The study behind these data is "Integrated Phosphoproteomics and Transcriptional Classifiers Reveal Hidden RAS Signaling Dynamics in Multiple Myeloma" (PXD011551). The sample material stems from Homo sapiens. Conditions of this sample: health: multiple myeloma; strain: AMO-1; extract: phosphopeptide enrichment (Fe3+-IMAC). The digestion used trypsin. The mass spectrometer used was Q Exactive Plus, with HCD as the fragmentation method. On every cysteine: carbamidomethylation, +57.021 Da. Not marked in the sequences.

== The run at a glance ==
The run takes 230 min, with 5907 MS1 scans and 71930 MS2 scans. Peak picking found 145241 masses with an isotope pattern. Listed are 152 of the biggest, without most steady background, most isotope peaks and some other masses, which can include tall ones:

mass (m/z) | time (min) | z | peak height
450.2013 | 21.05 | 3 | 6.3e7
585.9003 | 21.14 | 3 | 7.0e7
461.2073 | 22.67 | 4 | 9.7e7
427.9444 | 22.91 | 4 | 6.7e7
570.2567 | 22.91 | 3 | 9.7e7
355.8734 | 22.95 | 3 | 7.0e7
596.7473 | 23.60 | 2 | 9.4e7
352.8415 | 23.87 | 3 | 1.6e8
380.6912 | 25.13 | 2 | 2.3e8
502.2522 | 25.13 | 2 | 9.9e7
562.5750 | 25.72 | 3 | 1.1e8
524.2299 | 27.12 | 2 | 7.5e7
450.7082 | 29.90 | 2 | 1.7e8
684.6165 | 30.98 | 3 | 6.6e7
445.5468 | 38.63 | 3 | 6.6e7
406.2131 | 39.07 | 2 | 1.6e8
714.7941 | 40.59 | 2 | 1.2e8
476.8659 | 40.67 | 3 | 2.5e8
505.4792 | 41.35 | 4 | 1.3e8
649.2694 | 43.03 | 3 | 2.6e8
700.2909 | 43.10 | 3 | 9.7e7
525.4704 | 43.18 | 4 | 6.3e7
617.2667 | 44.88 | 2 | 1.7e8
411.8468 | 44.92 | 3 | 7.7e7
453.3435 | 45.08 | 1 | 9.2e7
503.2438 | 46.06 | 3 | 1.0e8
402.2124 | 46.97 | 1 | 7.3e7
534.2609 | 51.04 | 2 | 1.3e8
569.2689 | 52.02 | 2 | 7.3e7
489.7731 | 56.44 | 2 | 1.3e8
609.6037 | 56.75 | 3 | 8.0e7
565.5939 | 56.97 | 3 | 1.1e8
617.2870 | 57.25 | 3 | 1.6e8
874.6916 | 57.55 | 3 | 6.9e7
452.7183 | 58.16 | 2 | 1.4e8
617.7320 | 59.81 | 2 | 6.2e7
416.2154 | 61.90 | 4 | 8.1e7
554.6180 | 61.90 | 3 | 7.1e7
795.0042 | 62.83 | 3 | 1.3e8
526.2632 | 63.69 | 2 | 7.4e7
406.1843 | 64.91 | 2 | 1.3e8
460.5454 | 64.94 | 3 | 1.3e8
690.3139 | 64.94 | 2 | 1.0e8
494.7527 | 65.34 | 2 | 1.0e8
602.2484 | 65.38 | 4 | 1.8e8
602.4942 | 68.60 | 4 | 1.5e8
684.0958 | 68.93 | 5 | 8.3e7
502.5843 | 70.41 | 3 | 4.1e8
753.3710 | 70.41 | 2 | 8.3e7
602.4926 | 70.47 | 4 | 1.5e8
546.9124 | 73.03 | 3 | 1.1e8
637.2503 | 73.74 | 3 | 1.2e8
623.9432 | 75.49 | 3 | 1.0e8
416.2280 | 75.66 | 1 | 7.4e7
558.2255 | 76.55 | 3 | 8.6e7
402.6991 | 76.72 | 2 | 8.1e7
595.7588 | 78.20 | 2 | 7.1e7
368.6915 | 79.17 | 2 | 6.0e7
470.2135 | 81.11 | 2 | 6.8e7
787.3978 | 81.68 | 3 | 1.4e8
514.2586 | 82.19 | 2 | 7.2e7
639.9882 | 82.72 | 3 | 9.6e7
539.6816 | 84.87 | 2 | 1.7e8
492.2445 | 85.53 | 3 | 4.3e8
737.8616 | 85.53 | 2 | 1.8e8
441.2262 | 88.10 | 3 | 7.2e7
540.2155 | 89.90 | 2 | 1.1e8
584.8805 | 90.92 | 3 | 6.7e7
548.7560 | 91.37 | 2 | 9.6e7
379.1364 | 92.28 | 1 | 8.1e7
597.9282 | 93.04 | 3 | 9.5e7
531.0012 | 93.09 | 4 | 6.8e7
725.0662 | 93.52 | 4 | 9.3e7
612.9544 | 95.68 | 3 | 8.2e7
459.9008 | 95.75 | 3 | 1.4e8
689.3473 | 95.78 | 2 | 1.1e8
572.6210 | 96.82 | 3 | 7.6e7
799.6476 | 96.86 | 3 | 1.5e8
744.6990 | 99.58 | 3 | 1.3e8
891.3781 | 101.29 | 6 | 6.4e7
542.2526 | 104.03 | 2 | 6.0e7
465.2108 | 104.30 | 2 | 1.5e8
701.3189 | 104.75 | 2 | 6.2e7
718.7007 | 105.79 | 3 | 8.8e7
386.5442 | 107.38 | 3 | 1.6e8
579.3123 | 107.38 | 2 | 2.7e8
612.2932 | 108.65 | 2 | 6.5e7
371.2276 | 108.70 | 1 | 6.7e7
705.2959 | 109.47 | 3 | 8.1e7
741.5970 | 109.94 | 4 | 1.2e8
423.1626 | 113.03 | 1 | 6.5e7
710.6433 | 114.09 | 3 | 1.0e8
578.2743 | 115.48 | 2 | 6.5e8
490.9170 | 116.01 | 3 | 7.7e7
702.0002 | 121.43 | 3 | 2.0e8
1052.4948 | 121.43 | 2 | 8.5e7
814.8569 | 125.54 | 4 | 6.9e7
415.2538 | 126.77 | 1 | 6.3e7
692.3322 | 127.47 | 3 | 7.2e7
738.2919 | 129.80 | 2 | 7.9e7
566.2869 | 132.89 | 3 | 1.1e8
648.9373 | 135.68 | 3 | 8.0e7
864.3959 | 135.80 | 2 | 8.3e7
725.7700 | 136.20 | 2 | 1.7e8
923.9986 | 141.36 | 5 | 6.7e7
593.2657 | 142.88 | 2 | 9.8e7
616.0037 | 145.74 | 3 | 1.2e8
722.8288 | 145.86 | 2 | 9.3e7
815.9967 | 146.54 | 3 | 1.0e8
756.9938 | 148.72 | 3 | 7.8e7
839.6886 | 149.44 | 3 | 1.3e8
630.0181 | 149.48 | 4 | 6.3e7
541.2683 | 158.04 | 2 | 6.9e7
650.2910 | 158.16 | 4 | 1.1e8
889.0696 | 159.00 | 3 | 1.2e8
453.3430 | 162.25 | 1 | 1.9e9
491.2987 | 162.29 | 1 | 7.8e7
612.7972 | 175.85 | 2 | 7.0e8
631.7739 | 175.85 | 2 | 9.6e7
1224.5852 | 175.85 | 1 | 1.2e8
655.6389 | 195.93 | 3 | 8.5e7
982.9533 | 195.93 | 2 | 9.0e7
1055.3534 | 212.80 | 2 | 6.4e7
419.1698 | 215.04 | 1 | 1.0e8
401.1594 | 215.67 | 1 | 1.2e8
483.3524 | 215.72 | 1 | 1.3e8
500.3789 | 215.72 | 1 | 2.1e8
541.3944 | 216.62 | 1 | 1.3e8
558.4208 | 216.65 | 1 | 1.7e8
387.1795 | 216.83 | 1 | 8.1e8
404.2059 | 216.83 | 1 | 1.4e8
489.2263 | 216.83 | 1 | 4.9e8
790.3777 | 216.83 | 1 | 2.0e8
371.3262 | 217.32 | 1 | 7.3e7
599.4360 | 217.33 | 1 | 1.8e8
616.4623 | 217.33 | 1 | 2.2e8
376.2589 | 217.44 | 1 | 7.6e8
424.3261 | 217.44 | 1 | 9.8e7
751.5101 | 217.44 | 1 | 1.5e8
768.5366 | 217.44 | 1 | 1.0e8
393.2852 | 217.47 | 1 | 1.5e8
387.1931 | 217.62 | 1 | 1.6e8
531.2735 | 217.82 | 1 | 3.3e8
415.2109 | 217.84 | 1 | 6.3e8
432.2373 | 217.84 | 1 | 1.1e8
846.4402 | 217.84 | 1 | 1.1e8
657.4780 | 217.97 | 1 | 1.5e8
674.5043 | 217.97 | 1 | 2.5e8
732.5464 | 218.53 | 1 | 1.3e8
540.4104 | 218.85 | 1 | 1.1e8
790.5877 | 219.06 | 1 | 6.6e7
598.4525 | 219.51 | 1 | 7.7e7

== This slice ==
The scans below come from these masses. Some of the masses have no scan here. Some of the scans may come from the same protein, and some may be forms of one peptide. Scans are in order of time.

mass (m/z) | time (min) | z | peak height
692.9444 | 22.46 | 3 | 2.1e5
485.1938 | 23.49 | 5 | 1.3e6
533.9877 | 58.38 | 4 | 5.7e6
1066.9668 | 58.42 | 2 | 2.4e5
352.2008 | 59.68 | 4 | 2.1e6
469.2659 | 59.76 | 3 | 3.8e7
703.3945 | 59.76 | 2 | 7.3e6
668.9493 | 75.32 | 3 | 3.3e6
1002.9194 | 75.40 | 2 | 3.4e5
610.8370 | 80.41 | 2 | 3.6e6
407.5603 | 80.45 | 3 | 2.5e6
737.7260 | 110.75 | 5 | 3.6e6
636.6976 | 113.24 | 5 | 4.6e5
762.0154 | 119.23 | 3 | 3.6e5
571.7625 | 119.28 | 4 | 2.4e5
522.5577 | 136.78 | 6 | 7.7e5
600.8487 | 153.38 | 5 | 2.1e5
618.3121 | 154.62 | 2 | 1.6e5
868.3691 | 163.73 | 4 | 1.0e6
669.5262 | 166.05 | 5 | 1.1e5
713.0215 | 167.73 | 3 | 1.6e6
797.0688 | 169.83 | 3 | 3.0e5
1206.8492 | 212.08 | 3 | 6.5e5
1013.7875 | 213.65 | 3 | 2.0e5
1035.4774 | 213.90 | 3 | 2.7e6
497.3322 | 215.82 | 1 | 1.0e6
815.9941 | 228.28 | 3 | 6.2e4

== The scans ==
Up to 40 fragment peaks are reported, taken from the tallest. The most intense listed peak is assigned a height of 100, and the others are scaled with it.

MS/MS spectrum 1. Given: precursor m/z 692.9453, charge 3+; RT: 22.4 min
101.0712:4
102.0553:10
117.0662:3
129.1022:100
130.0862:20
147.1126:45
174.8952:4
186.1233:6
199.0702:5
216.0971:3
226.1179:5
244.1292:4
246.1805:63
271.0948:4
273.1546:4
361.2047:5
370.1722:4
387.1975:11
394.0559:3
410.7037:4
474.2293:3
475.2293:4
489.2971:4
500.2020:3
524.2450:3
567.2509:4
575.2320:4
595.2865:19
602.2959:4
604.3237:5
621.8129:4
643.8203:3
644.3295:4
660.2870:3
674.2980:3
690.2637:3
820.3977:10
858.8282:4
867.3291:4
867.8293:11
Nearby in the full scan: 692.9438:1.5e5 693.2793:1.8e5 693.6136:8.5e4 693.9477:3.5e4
Rank 1: SGKNSQEDS[Phospho]EDSEDKDVK (confidence 98%)
Source protein: Nuclear ubiquitous casein and cyclin-dependent kinase substrate 1 (NUCKS1, Q9H1E3)
Interpreted peaks:
* 129.1022 = y1-H2O
* 246.1805 = y2
* 147.1126 = y1
* 130.0862 = y1-NH3
* 387.1975 = b4
* 102.0553 = imm E
* 820.3977 = y7
* 186.1233 = internal-GK
* 604.3237 = y5
* 361.2047 = y3
* 244.1292 = internal-DK
* 410.7037 = y7²⁺
* 858.8282 = b15²⁺
* 567.2509 = y10-H3PO4²⁺
* 370.1722 = b4-NH3
* 489.2971 = y4
* 867.3291 = b16-H3PO4²⁺
* 602.2959 = b6
* 273.1546 = b3
* 101.0712 = imm Q
* 474.2293 = b5
* 216.0971 = internal-SQ
* 660.2870 = parent-H3PO4³⁺
* 117.0662 = a2

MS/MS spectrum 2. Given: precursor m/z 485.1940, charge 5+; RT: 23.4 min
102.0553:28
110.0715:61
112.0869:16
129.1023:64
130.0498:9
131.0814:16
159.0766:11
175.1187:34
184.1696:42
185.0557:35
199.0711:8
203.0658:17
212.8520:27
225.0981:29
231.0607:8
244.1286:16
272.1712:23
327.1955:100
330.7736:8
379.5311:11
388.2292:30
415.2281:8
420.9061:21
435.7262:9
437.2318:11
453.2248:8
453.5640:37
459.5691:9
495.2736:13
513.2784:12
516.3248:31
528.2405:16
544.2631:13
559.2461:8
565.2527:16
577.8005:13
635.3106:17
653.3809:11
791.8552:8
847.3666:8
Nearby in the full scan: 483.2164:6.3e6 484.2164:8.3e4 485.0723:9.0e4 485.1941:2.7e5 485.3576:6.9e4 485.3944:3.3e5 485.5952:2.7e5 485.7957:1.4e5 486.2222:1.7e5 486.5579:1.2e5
Rank 1: DDSHSAEDS[Phospho]EDEKEDHKNVR (confidence 65%); else DDSHS[Phospho]AEDSEDEKEDHKNVR (confidence 15%); else DDS[Phospho]HSAEDSEDEKEDHKNVR (confidence 10%)
Source protein: Nuclear ubiquitous casein and cyclin-dependent kinase substrate 1 (NUCKS1, Q9H1E3)
Interpreted peaks (first sequence):
* 327.1955 = y5²⁺
* 110.0715 = imm H
* 175.1187 = y1
* 516.3248 = y4
* 388.2292 = y3
* 102.0553 = imm E
* 203.0658 = a2
* 635.3106 = y10²⁺
* 112.0869 = imm R-NH3
* 577.8005 = y9²⁺
* 513.2784 = y8²⁺
* 653.3809 = y5
* 791.8552 = y13-H3PO4²⁺
* 231.0607 = b2

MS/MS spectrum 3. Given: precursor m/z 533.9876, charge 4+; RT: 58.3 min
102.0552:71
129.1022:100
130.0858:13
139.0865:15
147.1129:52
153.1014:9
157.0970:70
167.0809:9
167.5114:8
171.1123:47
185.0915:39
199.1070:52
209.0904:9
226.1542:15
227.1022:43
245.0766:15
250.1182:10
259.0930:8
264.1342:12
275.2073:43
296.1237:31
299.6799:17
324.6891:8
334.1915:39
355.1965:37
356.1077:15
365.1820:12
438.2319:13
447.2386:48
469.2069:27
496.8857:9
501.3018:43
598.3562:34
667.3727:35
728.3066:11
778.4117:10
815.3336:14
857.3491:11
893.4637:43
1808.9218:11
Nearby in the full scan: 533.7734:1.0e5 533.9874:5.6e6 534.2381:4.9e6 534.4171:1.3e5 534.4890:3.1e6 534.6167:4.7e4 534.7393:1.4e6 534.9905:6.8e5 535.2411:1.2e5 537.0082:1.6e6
Rank 1: TPSPKEEDEEPES[Phospho]PPEKK (confidence 90%)
Source protein: Nuclear ubiquitous casein and cyclin-dependent kinase substrate 1 (NUCKS1, Q9H1E3)
Interpreted peaks:
* 129.1022 = y1-H2O
* 102.0552 = imm E
* 157.0970 = internal-PS-CO
* 147.1129 = y1
* 199.1070 = b2
* 447.2386 = y8-H3PO4²⁺
* 171.1123 = a2
* 893.4637 = y8-H3PO4
* 275.2073 = y2
* 501.3018 = y4
* 227.1022 = internal-EP
* 185.0915 = internal-PS
* 334.1915 = y6-H3PO4²⁺
* 355.1965 = internal-PKE
* 667.3727 = y6-H3PO4
* 598.3562 = y5
* 299.6799 = y5²⁺
* 245.0766 = internal-ED
* 226.1542 = internal-PK
* 130.0858 = y1-NH3
* 365.1820 = b4-H2O
* 728.3066 = internal-PKEEDE
* 167.0809 = internal-PS-H2O
* 209.0904 = internal-EP-H2O
* 259.0930 = internal-EE

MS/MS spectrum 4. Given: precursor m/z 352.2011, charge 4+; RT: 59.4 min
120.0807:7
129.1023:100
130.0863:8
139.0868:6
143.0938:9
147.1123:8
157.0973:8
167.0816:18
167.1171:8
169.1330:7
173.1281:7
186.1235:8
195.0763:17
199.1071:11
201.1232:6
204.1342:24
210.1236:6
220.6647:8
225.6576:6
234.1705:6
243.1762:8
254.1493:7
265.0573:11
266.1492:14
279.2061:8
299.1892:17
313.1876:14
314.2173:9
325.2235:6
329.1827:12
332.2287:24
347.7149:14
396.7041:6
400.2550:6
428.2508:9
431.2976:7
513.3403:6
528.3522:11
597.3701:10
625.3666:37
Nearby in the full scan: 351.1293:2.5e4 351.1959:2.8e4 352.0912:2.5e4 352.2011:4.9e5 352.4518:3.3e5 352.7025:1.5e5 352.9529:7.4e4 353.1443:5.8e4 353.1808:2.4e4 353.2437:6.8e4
Rank 1: LKATVTPS[Phospho]PVKGK (confidence 99%)
Source protein: Nuclear ubiquitous casein and cyclin-dependent kinase substrate 1 (NUCKS1, Q9H1E3)
Interpreted peaks:
* 129.1023 = y1-H2O
* 332.2287 = y3
* 204.1342 = y2
* 528.3522 = y5
* 314.2173 = y3-H2O
* 147.1123 = y1
* 130.0863 = y1-NH3
* 186.1235 = y2-H2O
* 431.2976 = y4
* 325.2235 = internal-PVK
* 513.3403 = b5
* 400.2550 = internal-KATV
* 396.7041 = y7²⁺

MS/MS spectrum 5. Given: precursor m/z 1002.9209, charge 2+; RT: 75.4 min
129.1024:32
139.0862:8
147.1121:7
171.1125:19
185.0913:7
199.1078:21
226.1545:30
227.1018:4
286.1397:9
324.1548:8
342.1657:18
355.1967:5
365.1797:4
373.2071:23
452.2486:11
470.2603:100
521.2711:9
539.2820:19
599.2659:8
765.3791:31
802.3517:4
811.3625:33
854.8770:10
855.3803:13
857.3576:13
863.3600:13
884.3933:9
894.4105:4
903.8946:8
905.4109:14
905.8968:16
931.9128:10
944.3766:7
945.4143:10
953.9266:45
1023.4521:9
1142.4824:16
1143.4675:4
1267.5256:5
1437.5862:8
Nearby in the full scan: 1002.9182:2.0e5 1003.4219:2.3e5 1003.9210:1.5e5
Against scan 3, this peptide measures about 128.09 Da lighter. Recurring here: that scan's b2 and y1. Moved by the same mass: that scan's y4 to 373.2071 (y3 here), y5 to 470.2603 (y4 here).
Rank 1: TPSPKEEDEEPES[Phospho]PPEK (confidence 99%)
Source protein: Nuclear ubiquitous casein and cyclin-dependent kinase substrate 1 (NUCKS1, Q9H1E3)
Interpreted peaks:
* 470.2603 = y4
* 953.9266 = parent-H3PO4²⁺
* 811.3625 = y14-H3PO4²⁺
* 129.1024 = y1-H2O
* 765.3791 = y7-H3PO4
* 226.1545 = internal-PK
* 373.2071 = y3
* 199.1078 = b2
* 539.2820 = y5-H3PO4
* 171.1125 = a2
* 1142.4824 = b10
* 863.3600 = y7
* 855.3803 = y15-H3PO4²⁺ M+1
* 452.2486 = y4-H2O
* 854.8770 = y15-H3PO4²⁺
* 884.3933 = b8
* 1023.4521 = y9-H3PO4
* 286.1397 = b3
* 324.1548 = internal-PPE
* 1437.5862 = b13-H3PO4
* 599.2659 = internal-PKEED
* 185.0913 = internal-PS
* 147.1121 = y1
* 355.1967 = y3-H2O
* 1267.5256 = y11-H3PO4
* 894.4105 = y8-H3PO4
* 227.1018 = internal-EP
* 365.1797 = b4-H2O

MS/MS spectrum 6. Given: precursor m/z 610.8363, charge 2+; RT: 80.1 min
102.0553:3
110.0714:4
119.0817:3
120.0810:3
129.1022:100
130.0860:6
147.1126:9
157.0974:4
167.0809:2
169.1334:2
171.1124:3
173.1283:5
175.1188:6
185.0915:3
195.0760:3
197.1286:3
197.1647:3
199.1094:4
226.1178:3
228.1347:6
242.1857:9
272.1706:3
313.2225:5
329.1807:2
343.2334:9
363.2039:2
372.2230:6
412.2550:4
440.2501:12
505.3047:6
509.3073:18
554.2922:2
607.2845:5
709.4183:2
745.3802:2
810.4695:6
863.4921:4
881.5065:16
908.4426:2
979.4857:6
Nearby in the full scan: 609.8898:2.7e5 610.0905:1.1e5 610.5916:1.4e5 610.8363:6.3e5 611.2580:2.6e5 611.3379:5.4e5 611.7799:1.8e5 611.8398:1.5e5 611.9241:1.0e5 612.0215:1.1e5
Rank 1: LKATVTPS[Phospho]PVK (confidence 99%)
Source protein: Nuclear ubiquitous casein and cyclin-dependent kinase substrate 1 (NUCKS1, Q9H1E3)
Interpreted peaks:
* 129.1022 = y1-H2O
* 509.3073 = y5-H3PO4
* 881.5065 = y9-H3PO4
* 147.1126 = y1
* 242.1857 = b2
* 343.2334 = y3
* 505.3047 = y10-H3PO4²⁺
* 979.4857 = y9
* 130.0860 = y1-NH3
* 810.4695 = y8-H3PO4
* 607.2845 = y5
* 313.2225 = b3
* 412.2550 = y4-H3PO4
* 908.4426 = y8
* 709.4183 = y7-H3PO4
* 554.2922 = y10²⁺

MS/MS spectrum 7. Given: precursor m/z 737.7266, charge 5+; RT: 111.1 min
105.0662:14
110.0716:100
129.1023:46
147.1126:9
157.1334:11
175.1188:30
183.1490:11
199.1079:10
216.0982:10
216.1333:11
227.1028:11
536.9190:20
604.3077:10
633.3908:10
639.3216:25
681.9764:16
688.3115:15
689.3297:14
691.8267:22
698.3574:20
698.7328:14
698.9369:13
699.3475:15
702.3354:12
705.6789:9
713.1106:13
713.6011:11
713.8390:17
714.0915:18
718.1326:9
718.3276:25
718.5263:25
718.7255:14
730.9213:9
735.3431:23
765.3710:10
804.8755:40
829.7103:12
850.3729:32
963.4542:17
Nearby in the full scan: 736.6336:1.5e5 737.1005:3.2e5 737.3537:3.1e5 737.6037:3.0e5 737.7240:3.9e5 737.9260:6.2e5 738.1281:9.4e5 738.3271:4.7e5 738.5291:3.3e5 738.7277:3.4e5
Rank 1: no reliable match

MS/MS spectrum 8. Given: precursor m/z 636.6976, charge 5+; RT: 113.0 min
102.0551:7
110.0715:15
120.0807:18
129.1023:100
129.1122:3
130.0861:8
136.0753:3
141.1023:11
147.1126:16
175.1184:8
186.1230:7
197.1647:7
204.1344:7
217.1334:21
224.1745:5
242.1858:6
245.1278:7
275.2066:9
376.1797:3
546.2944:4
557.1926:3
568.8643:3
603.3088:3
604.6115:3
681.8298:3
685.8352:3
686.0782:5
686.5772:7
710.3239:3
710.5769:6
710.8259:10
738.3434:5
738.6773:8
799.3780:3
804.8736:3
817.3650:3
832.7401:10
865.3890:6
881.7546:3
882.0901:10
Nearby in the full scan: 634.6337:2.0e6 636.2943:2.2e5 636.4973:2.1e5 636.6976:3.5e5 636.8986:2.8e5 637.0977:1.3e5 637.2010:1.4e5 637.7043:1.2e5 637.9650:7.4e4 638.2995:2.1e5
Rank 1: no peptide assigned

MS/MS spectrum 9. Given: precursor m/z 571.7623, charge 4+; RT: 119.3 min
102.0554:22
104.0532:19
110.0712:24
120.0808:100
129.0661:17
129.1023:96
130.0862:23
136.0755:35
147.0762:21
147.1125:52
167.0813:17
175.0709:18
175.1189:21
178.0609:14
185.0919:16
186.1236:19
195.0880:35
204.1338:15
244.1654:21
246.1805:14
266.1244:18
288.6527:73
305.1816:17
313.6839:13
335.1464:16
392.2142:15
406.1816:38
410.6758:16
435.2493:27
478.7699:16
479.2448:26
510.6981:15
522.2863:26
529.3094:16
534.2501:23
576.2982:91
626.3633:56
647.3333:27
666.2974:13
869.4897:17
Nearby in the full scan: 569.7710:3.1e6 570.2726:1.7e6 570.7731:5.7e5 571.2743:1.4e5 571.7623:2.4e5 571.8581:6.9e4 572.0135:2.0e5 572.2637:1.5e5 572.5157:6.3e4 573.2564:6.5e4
Rank 1: GHAS[Phospho]APYFGKEEPSVAPSSTGK (confidence 85%); else GHASAPYFGKEEPS[Phospho]VAPSSTGK (confidence 15%)
Source protein: NADH dehydrogenase [ubiquinone] 1 alpha subcomplex assembly factor 2 (NDUFAF2, Q8N183)
Interpreted peaks (first sequence):
* 120.0808 = imm F
* 129.1023 = y1-H2O
* 576.2982 = y6
* 288.6527 = y6²⁺
* 147.1125 = y1
* 406.1816 = b5-H3PO4
* 136.0755 = imm Y
* 195.0880 = b2
* 647.3333 = y7
* 479.2448 = y5
* 110.0712 = imm H
* 130.0862 = y1-NH3
* 102.0554 = imm E
* 147.0762 = internal-SS-CO
* 186.1236 = y2-H2O
* 175.0709 = internal-SS
* 266.1244 = b3
* 305.1816 = y3
* 167.0813 = internal-PS-H2O
* 185.0919 = internal-PS
* 335.1464 = b4-H3PO4
* 392.2142 = y4
* 204.1338 = y2
* 666.2974 = b7-H3PO4

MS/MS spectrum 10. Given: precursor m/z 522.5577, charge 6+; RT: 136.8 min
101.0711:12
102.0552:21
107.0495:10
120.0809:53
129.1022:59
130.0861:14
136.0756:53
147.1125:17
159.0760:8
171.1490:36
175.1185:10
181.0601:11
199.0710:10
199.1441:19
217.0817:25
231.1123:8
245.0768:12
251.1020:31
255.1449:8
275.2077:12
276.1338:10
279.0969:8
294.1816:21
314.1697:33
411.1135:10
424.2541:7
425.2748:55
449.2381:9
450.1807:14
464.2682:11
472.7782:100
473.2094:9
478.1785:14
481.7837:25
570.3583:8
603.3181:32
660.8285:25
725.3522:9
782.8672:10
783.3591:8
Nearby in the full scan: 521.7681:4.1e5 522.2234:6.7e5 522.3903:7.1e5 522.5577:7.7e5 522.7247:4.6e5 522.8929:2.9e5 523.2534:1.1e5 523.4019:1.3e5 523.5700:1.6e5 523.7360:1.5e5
Rank 1: VVDYSQFQES[Phospho]DDADEDYGRDSGPPTKK at M+2 (confidence 40%); else VVDYS[Phospho]QFQESDDADEDYGRDSGPPTKK at M+2 (confidence 35%); else VVDY[Phospho]SQFQESDDADEDYGRDSGPPTKK at M+2 (confidence 10%)
Source protein: Nuclear ubiquitous casein and cyclin-dependent kinase substrate 1 (NUCKS1, Q9H1E3)
Interpreted peaks (first sequence):
* 129.1022 = y1-H2O
* 136.0756 = imm Y
* 120.0809 = imm F
* 171.1490 = a2
* 314.1697 = b3
* 603.3181 = y11²⁺
* 660.8285 = y12²⁺
* 102.0552 = imm E
* 199.1441 = b2
* 147.1125 = y1
* 130.0861 = y1-NH3
* 275.2077 = y2
* 101.0711 = imm Q
* 782.8672 = y14²⁺
* 725.3522 = y13²⁺
* 570.3583 = y5
* 424.2541 = internal-PPTK

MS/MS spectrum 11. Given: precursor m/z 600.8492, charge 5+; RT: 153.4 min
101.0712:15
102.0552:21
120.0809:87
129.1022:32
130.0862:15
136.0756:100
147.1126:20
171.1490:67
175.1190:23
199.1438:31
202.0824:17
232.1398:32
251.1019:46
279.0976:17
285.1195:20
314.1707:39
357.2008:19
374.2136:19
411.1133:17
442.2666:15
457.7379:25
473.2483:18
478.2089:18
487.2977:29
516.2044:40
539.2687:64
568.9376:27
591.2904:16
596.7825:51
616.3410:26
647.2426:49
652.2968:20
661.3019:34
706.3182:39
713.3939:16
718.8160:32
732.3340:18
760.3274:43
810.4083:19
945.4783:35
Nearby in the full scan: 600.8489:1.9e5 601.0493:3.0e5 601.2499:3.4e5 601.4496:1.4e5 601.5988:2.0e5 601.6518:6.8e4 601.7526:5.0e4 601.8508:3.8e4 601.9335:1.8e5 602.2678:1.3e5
Rank 1: VVDYSQFQES[Phospho]DDADEDYGRDSGPPTK (confidence 50%); else VVDYS[Phospho]QFQESDDADEDYGRDSGPPTK (confidence 25%); else VVDY[Phospho]SQFQESDDADEDYGRDSGPPTK (confidence 10%)
Source protein: Nuclear ubiquitous casein and cyclin-dependent kinase substrate 1 (NUCKS1, Q9H1E3)
Interpreted peaks (first sequence):
* 136.0756 = imm Y
* 120.0809 = imm F
* 171.1490 = a2
* 539.2687 = y10²⁺
* 596.7825 = y11²⁺
* 251.1019 = internal-YS
* 314.1707 = b3
* 661.3019 = y12²⁺
* 129.1022 = y1-H2O
* 718.8160 = y13²⁺
* 199.1438 = b2
* 457.7379 = y9²⁺
* 102.0552 = imm E
* 652.2968 = y12-H2O²⁺
* 147.1126 = y1
* 279.0976 = internal-DY
* 130.0862 = y1-NH3
* 101.0712 = imm Q
* 442.2666 = y4

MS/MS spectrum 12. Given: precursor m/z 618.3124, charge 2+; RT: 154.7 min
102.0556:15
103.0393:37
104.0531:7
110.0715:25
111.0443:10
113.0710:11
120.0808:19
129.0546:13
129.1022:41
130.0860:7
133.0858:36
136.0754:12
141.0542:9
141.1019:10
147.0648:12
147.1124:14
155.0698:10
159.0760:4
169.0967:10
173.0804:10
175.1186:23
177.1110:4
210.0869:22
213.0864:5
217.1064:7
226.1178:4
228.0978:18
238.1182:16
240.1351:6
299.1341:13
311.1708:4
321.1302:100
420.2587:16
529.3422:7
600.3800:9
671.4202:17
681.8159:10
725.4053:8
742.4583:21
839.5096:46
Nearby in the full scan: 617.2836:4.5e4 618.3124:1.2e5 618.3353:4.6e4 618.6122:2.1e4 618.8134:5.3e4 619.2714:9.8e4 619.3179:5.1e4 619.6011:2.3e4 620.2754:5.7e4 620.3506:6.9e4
Rank 1: ASS[Phospho]APAAAAGLLR (confidence 90%); else AS[Phospho]SAPAAAAGLLR (confidence 10%)
Source protein: Mitogen-activated protein kinase kinase kinase 1 (MAP3K1, Q13233)
Interpreted peaks (first sequence):
* 839.5096 = y9
* 175.1186 = y1
* 742.4583 = y8
* 228.0978 = b3-H3PO4
* 671.4202 = y7
* 420.2587 = y9²⁺
* 299.1341 = b4-H3PO4
* 600.3800 = y6
* 529.3422 = y5
* 240.1351 = internal-APA
* 311.1708 = internal-APAA
* 159.0760 = b2

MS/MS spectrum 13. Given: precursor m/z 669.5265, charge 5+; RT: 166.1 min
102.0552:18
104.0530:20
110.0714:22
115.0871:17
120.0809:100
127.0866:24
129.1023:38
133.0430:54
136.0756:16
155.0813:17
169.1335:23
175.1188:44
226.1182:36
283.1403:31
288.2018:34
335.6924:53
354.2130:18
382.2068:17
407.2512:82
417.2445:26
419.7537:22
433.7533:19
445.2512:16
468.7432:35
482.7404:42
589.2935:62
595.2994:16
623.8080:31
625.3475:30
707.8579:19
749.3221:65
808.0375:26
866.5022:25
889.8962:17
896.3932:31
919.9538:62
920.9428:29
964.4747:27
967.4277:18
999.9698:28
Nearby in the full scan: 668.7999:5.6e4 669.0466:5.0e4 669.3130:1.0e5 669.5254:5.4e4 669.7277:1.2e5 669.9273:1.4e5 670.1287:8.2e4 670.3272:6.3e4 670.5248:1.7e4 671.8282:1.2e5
Rank 1: RLHPPS[Phospho]PVPQGVCPAHREPLAAFCGDELR (confidence 99%)
Source protein: E3 ubiquitin-protein ligase TRIM11 (TRIM11, Q96F44)
Interpreted peaks:
* 120.0809 = imm F
* 407.2512 = b3
* 749.3221 = y6
* 589.2935 = y5
* 919.9538 = y16²⁺
* 133.0430 = imm C(cam)
* 335.6924 = b6-H3PO4²⁺
* 175.1188 = y1
* 482.7404 = b8²⁺
* 226.1182 = internal-PQ
* 288.2018 = y2
* 623.8080 = b11²⁺
* 283.1403 = internal-PQG
* 896.3932 = y7
* 999.9698 = y17²⁺
* 964.4747 = b8
* 417.2445 = y3
* 866.5022 = b8-H3PO4
* 127.0866 = b2-NH3²⁺
* 110.0714 = imm H
* 433.7533 = b8-H3PO4²⁺
* 102.0552 = imm E
* 967.4277 = y8
* 382.2068 = internal-VPQG
* 595.2994 = b10²⁺

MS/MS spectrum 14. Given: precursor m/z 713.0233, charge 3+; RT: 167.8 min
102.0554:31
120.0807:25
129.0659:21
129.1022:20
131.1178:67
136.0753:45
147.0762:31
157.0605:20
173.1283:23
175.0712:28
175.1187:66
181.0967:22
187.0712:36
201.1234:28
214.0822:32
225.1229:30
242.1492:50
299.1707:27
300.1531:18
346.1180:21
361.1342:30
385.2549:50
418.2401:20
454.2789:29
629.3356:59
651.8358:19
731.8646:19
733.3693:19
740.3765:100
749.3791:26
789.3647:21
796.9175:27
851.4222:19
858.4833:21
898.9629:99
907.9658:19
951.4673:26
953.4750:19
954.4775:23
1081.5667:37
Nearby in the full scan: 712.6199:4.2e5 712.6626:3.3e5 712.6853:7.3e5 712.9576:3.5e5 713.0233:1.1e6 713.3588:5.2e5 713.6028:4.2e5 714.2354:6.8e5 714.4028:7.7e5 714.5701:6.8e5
Rank 1: LQGFIPCRIPSAS[Phospho]PQTQR at M+1 (confidence 80%); else LQGFIPCRIPS[Phospho]ASPQTQR at M+1 (confidence 10%)
Source protein: Mitogen-activated protein kinase kinase kinase 1 (MAP3K1, Q13233)
Interpreted peaks (first sequence):
* 740.3765 = y13-H3PO4²⁺
* 898.9629 = y16-H3PO4²⁺
* 175.1187 = y1
* 629.3356 = y5
* 242.1492 = b2
* 225.1229 = b2-NH3
* 454.2789 = internal-RIPS
* 796.9175 = y14-H3PO4²⁺
* 299.1707 = b3
* 120.0807 = imm F
* 954.4775 = y9-H3PO4 M+1
* 789.3647 = y13²⁺
* 953.4750 = y9-H3PO4

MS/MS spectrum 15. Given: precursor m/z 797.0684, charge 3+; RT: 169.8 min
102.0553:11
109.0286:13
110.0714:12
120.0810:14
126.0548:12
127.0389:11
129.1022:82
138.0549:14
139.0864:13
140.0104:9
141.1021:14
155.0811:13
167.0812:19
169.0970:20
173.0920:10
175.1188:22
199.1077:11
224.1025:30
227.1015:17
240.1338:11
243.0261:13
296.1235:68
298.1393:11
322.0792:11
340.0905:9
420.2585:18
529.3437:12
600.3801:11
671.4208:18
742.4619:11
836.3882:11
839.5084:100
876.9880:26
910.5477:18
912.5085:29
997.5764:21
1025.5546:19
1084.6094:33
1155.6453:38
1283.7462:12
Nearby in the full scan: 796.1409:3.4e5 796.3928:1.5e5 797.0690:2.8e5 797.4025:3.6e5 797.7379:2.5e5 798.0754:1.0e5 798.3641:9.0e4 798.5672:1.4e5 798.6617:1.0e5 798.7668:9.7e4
Relative to scan 12, the neutral mass is about 1153.57 Da heavier. The peaks in common include that scan's y1, y5, y6, y7, y8, y9 and y9²⁺.
Rank 1: ATS[Phospho]PEAGGGGGALKASSAPAAAAGLLR (confidence 98%)
Source protein: Mitogen-activated protein kinase kinase kinase 1 (MAP3K1, Q13233)
Interpreted peaks:
* 839.5084 = y9
* 1155.6453 = y13
* 1084.6094 = y12
* 912.5085 = y22²⁺
* 876.9880 = y21²⁺
* 175.1188 = y1
* 997.5764 = y11
* 169.0970 = internal-AP
* 1025.5546 = y24²⁺
* 910.5477 = y10
* 671.4208 = y7
* 420.2585 = y9²⁺
* 227.1015 = internal-PE
* 141.1021 = internal-AP-CO
* 155.0811 = b2-H2O
* 529.3437 = y5
* 1283.7462 = y14
* 199.1077 = internal-PE-CO
* 600.3801 = y6
* 298.1393 = internal-PEA
* 322.0792 = b3-H2O
* 742.4619 = y8
* 102.0553 = imm E
* 240.1338 = internal-APA
* 173.0920 = b2
* 340.0905 = b3

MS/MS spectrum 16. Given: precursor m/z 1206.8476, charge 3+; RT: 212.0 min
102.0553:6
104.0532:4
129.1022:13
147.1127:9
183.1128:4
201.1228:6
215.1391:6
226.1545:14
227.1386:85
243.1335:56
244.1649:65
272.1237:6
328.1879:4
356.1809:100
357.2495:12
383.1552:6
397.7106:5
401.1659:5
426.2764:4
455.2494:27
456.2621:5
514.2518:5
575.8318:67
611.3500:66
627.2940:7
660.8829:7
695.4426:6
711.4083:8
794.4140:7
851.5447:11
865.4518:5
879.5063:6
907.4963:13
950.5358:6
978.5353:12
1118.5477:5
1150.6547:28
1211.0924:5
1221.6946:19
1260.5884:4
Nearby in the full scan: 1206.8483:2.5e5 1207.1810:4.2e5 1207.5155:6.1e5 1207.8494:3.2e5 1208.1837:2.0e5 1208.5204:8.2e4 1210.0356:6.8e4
Rank 1: [Acetyl]-ALEVGDMEDGQLS[Phospho]DSDS[Phospho]DMTVAPSDRPLQLPK (confidence 30%); else [Acetyl]-ALEVGDMEDGQLS[Phospho]DS[Phospho]DSDMTVAPSDRPLQLPK (confidence 25%); else [Acetyl]-ALEVGDMEDGQLSDS[Phospho]DS[Phospho]DMTVAPSDRPLQLPK (confidence 25%); else none of these (confidence 20%)
Source protein: Phosphorylated adapter RNA export protein (PHAX, Q9H814)
Interpreted peaks (first sequence):
* 356.1809 = b3
* 227.1386 = b2
* 575.8318 = y10²⁺
* 611.3500 = y11²⁺
* 244.1649 = y2
* 243.1335 = internal-LE
* 1150.6547 = y10
* 455.2494 = b4
* 1221.6946 = y11
* 226.1545 = y2-H2O
* 129.1022 = y1-H2O
* 357.2495 = y3
* 851.5447 = y7
* 147.1127 = y1
* 711.4083 = y13²⁺
* 627.2940 = b6
* 660.8829 = y12²⁺
* 695.4426 = y6
* 201.1228 = internal-TV
* 102.0553 = imm E
* 272.1237 = internal-VGD
* 215.1391 = internal-LE-CO
* 401.1659 = internal-EVGD
* 426.2764 = y7²⁺
* 328.1879 = a3
* 183.1128 = internal-TV-H2O
* 104.0532 = imm M

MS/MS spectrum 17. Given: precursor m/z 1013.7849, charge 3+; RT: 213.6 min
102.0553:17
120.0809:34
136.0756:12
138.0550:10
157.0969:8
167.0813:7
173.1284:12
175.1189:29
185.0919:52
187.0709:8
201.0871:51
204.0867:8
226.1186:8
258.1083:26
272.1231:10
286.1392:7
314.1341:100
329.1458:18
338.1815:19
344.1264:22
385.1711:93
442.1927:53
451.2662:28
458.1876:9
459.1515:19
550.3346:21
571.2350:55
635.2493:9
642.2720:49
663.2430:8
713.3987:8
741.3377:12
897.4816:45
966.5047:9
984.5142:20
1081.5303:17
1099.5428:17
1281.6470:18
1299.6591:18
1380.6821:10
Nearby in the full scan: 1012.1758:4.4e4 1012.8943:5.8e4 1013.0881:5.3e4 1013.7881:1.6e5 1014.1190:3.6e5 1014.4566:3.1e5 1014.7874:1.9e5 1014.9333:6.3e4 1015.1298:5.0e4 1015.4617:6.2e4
Rank 1: [Acetyl]-AAEAGEAVAS[Phospho]PMDDGFVSLDSPSYVLYR (confidence 85%); else [Acetyl]-AAEAGEAVASPMDDGFVS[Phospho]LDSPSYVLYR (confidence 10%)
Source protein: Protein farnesyltransferase/geranylgeranyltransferase type-1 subunit alpha (FNTA, P49354)
Interpreted peaks (first sequence):
* 314.1341 = b3
* 385.1711 = b4
* 571.2350 = b6
* 442.1927 = b5
* 185.0919 = b2
* 201.0871 = internal-AE
* 642.2720 = b7
* 897.4816 = y7
* 120.0809 = imm F
* 175.1189 = y1
* 451.2662 = y3
* 258.1083 = internal-EAG
* 344.1264 = internal-PMD
* 550.3346 = y4
* 984.5142 = y8
* 338.1815 = y2
* 459.1515 = internal-PMDD
* 1281.6470 = y11-H2O
* 1299.6591 = y11
* 329.1458 = internal-AEAG
* 1099.5428 = y9
* 102.0553 = imm E
* 1081.5303 = y9-H2O
* 136.0756 = imm Y
* 741.3377 = b8
* 272.1231 = internal-AEA
* 966.5047 = y8-H2O
* 713.3987 = y5
* 663.2430 = internal-PMDDGF
* 187.0709 = internal-GE
* 157.0969 = a2
* 167.0813 = b2-H2O
* 286.1392 = a3

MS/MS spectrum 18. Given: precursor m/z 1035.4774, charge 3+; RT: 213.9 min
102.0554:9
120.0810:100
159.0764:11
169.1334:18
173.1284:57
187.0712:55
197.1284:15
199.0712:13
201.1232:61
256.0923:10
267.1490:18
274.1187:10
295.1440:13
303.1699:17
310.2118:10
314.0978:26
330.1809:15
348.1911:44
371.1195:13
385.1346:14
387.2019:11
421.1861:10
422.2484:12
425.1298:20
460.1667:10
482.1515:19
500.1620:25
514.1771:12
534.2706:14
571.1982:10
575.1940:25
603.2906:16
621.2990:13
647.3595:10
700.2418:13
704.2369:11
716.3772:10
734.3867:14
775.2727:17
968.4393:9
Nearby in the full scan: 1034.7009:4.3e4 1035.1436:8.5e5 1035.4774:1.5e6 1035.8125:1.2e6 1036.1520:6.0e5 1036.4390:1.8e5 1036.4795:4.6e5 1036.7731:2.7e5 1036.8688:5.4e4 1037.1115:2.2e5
Rank 1: SLFFGS[Phospho]ILAPVRSPQGPS[Phospho]PVLAEDSEGEG at M+1 (confidence 15%); else SLFFGS[Phospho]ILAPVRSPQGPSPVLAEDS[Phospho]EGEG at M+1 (confidence 10%); else SLFFGS[Phospho]ILAPVRS[Phospho]PQGPSPVLAEDSEGEG at M+1 (confidence 10%); else SLFFGSILAPVRSPQGPS[Phospho]PVLAEDS[Phospho]EGEG at M+1 (confidence 5%); else none of these (confidence 60%)
Source protein: Cell cycle checkpoint control protein RAD9A (RAD9A, Q99638), if the peptide is right
Interpreted peaks (first sequence):
* 120.0810 = imm F
* 201.1232 = b2
* 173.1284 = a2
* 187.0712 = y2-H2O
* 348.1911 = b3
* 575.1940 = y6-H2O
* 169.1334 = internal-PV-CO
* 267.1490 = internal-FF-CO
* 775.2727 = y8-H2O
* 197.1284 = internal-PV
* 330.1809 = b3-H2O
* 734.3867 = b7-H3PO4
* 534.2706 = b5-H2O
* 295.1440 = internal-FF
* 621.2990 = b6-H3PO4
* 704.2369 = y7-H2O
* 460.1667 = y5-H2O
* 310.2118 = internal-PVL
* 102.0554 = imm E
* 968.4393 = y27³⁺

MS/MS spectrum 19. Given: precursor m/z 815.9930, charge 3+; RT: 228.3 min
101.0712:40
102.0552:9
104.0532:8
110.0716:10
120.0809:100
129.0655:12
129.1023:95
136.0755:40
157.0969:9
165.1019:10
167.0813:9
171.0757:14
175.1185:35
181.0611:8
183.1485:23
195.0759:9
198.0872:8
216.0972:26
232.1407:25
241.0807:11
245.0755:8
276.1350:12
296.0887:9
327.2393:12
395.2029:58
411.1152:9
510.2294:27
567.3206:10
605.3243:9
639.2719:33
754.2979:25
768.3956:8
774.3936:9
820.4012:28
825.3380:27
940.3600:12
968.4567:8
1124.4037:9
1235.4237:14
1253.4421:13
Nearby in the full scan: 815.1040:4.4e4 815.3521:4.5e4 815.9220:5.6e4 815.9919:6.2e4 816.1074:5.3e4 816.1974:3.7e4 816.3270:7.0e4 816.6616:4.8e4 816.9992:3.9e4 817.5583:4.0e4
Rank 1: KVVDYSQFQES[Phospho]DDADEDYGR (confidence 90%); else KVVDYS[Phospho]QFQESDDADEDYGR (confidence 10%)
Source protein: Nuclear ubiquitous casein and cyclin-dependent kinase substrate 1 (NUCKS1, Q9H1E3)
Interpreted peaks (first sequence):
* 120.0809 = imm F
* 395.2029 = y3
* 136.0755 = imm Y
* 101.0712 = imm Q
* 175.1185 = y1
* 639.2719 = y5
* 825.3380 = y7
* 510.2294 = y4
* 216.0972 = internal-SQ
* 232.1407 = y2
* 754.2979 = y6
* 1253.4421 = y11-H3PO4
* 276.1350 = internal-QF
* 327.2393 = b3
* 940.3600 = y8
* 605.3243 = b5
* 102.0552 = imm E
* 1124.4037 = y10-H3PO4
* 245.0755 = internal-DE
* 198.0872 = internal-SQ-H2O

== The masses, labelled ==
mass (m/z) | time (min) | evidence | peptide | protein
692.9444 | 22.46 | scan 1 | SGKNSQEDS[Phospho]EDSEDKDVK | NUCKS1
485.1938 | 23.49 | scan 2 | DDSHSAEDS[Phospho]EDEKEDHKNVR (site uncertain) | NUCKS1
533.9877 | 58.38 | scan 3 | TPSPKEEDEEPES[Phospho]PPEKK | NUCKS1
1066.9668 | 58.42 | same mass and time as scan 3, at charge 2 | TPSPKEEDEEPES[Phospho]PPEKK | NUCKS1
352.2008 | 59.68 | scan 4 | LKATVTPS[Phospho]PVKGK | NUCKS1
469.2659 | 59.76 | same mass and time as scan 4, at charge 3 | LKATVTPS[Phospho]PVKGK | NUCKS1
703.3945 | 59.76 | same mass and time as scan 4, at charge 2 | LKATVTPS[Phospho]PVKGK | NUCKS1
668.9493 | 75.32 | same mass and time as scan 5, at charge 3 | TPSPKEEDEEPES[Phospho]PPEK | NUCKS1
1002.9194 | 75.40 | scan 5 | TPSPKEEDEEPES[Phospho]PPEK | NUCKS1
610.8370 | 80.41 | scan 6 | LKATVTPS[Phospho]PVK | NUCKS1
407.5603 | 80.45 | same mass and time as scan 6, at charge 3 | LKATVTPS[Phospho]PVK | NUCKS1
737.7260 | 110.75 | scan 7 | unknown | -
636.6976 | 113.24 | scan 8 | unknown | -
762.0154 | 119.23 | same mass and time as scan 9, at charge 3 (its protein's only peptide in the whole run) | GHAS[Phospho]APYFGKEEPSVAPSSTGK (site uncertain) | NDUFAF2 (rests on one peptide)
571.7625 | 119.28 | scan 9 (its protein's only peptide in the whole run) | GHAS[Phospho]APYFGKEEPSVAPSSTGK (site uncertain) | NDUFAF2 (rests on one peptide)
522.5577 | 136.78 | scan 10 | VVDYSQFQES[Phospho]DDADEDYGRDSGPPTKK at M+2 (site uncertain) | NUCKS1
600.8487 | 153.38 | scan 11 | VVDYSQFQES[Phospho]DDADEDYGRDSGPPTK (site uncertain) | NUCKS1
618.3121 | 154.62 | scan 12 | ASS[Phospho]APAAAAGLLR (site uncertain) | MAP3K1
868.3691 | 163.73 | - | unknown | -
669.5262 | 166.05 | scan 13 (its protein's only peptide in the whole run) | RLHPPS[Phospho]PVPQGVCPAHREPLAAFCGDELR | TRIM11 (rests on one peptide)
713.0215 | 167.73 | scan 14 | LQGFIPCRIPSAS[Phospho]PQTQR at M+1 (site uncertain) | MAP3K1
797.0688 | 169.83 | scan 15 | ATS[Phospho]PEAGGGGGALKASSAPAAAAGLLR | MAP3K1
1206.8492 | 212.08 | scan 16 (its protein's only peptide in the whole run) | [Acetyl]-ALEVGDMEDGQLS[Phospho]DSDS[Phospho]DMTVAPSDRPLQLPK (site uncertain) | PHAX (rests on one peptide)
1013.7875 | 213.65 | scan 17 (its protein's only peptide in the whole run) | [Acetyl]-AAEAGEAVAS[Phospho]PMDDGFVSLDSPSYVLYR (site uncertain) | FNTA (rests on one peptide)
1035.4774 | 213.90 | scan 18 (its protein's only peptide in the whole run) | SLFFGS[Phospho]ILAPVRSPQGPS[Phospho]PVLAEDSEGEG at M+1 (only a guess) | RAD9A, if the peptide is right (rests on one peptide)
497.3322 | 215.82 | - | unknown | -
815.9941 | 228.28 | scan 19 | KVVDYSQFQES[Phospho]DDADEDYGR (site uncertain) | NUCKS1

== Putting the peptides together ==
- Scans 1, 2, 3, 4, 5, 6, 10, 11 and 19: 9 peptides of Nuclear ubiquitous casein and cyclin-dependent kinase substrate 1 (NUCKS1, Q9H1E3). These scans cover residues 9-36, 50-67, 71-90, 174-186 and 202-219 of its 243 residues.
- Scans 12, 14 and 15: 3 peptides of Mitogen-activated protein kinase kinase kinase 1 (MAP3K1, Q13233). These scans cover residues 19-45 and 1006-1023 of its 1512 residues.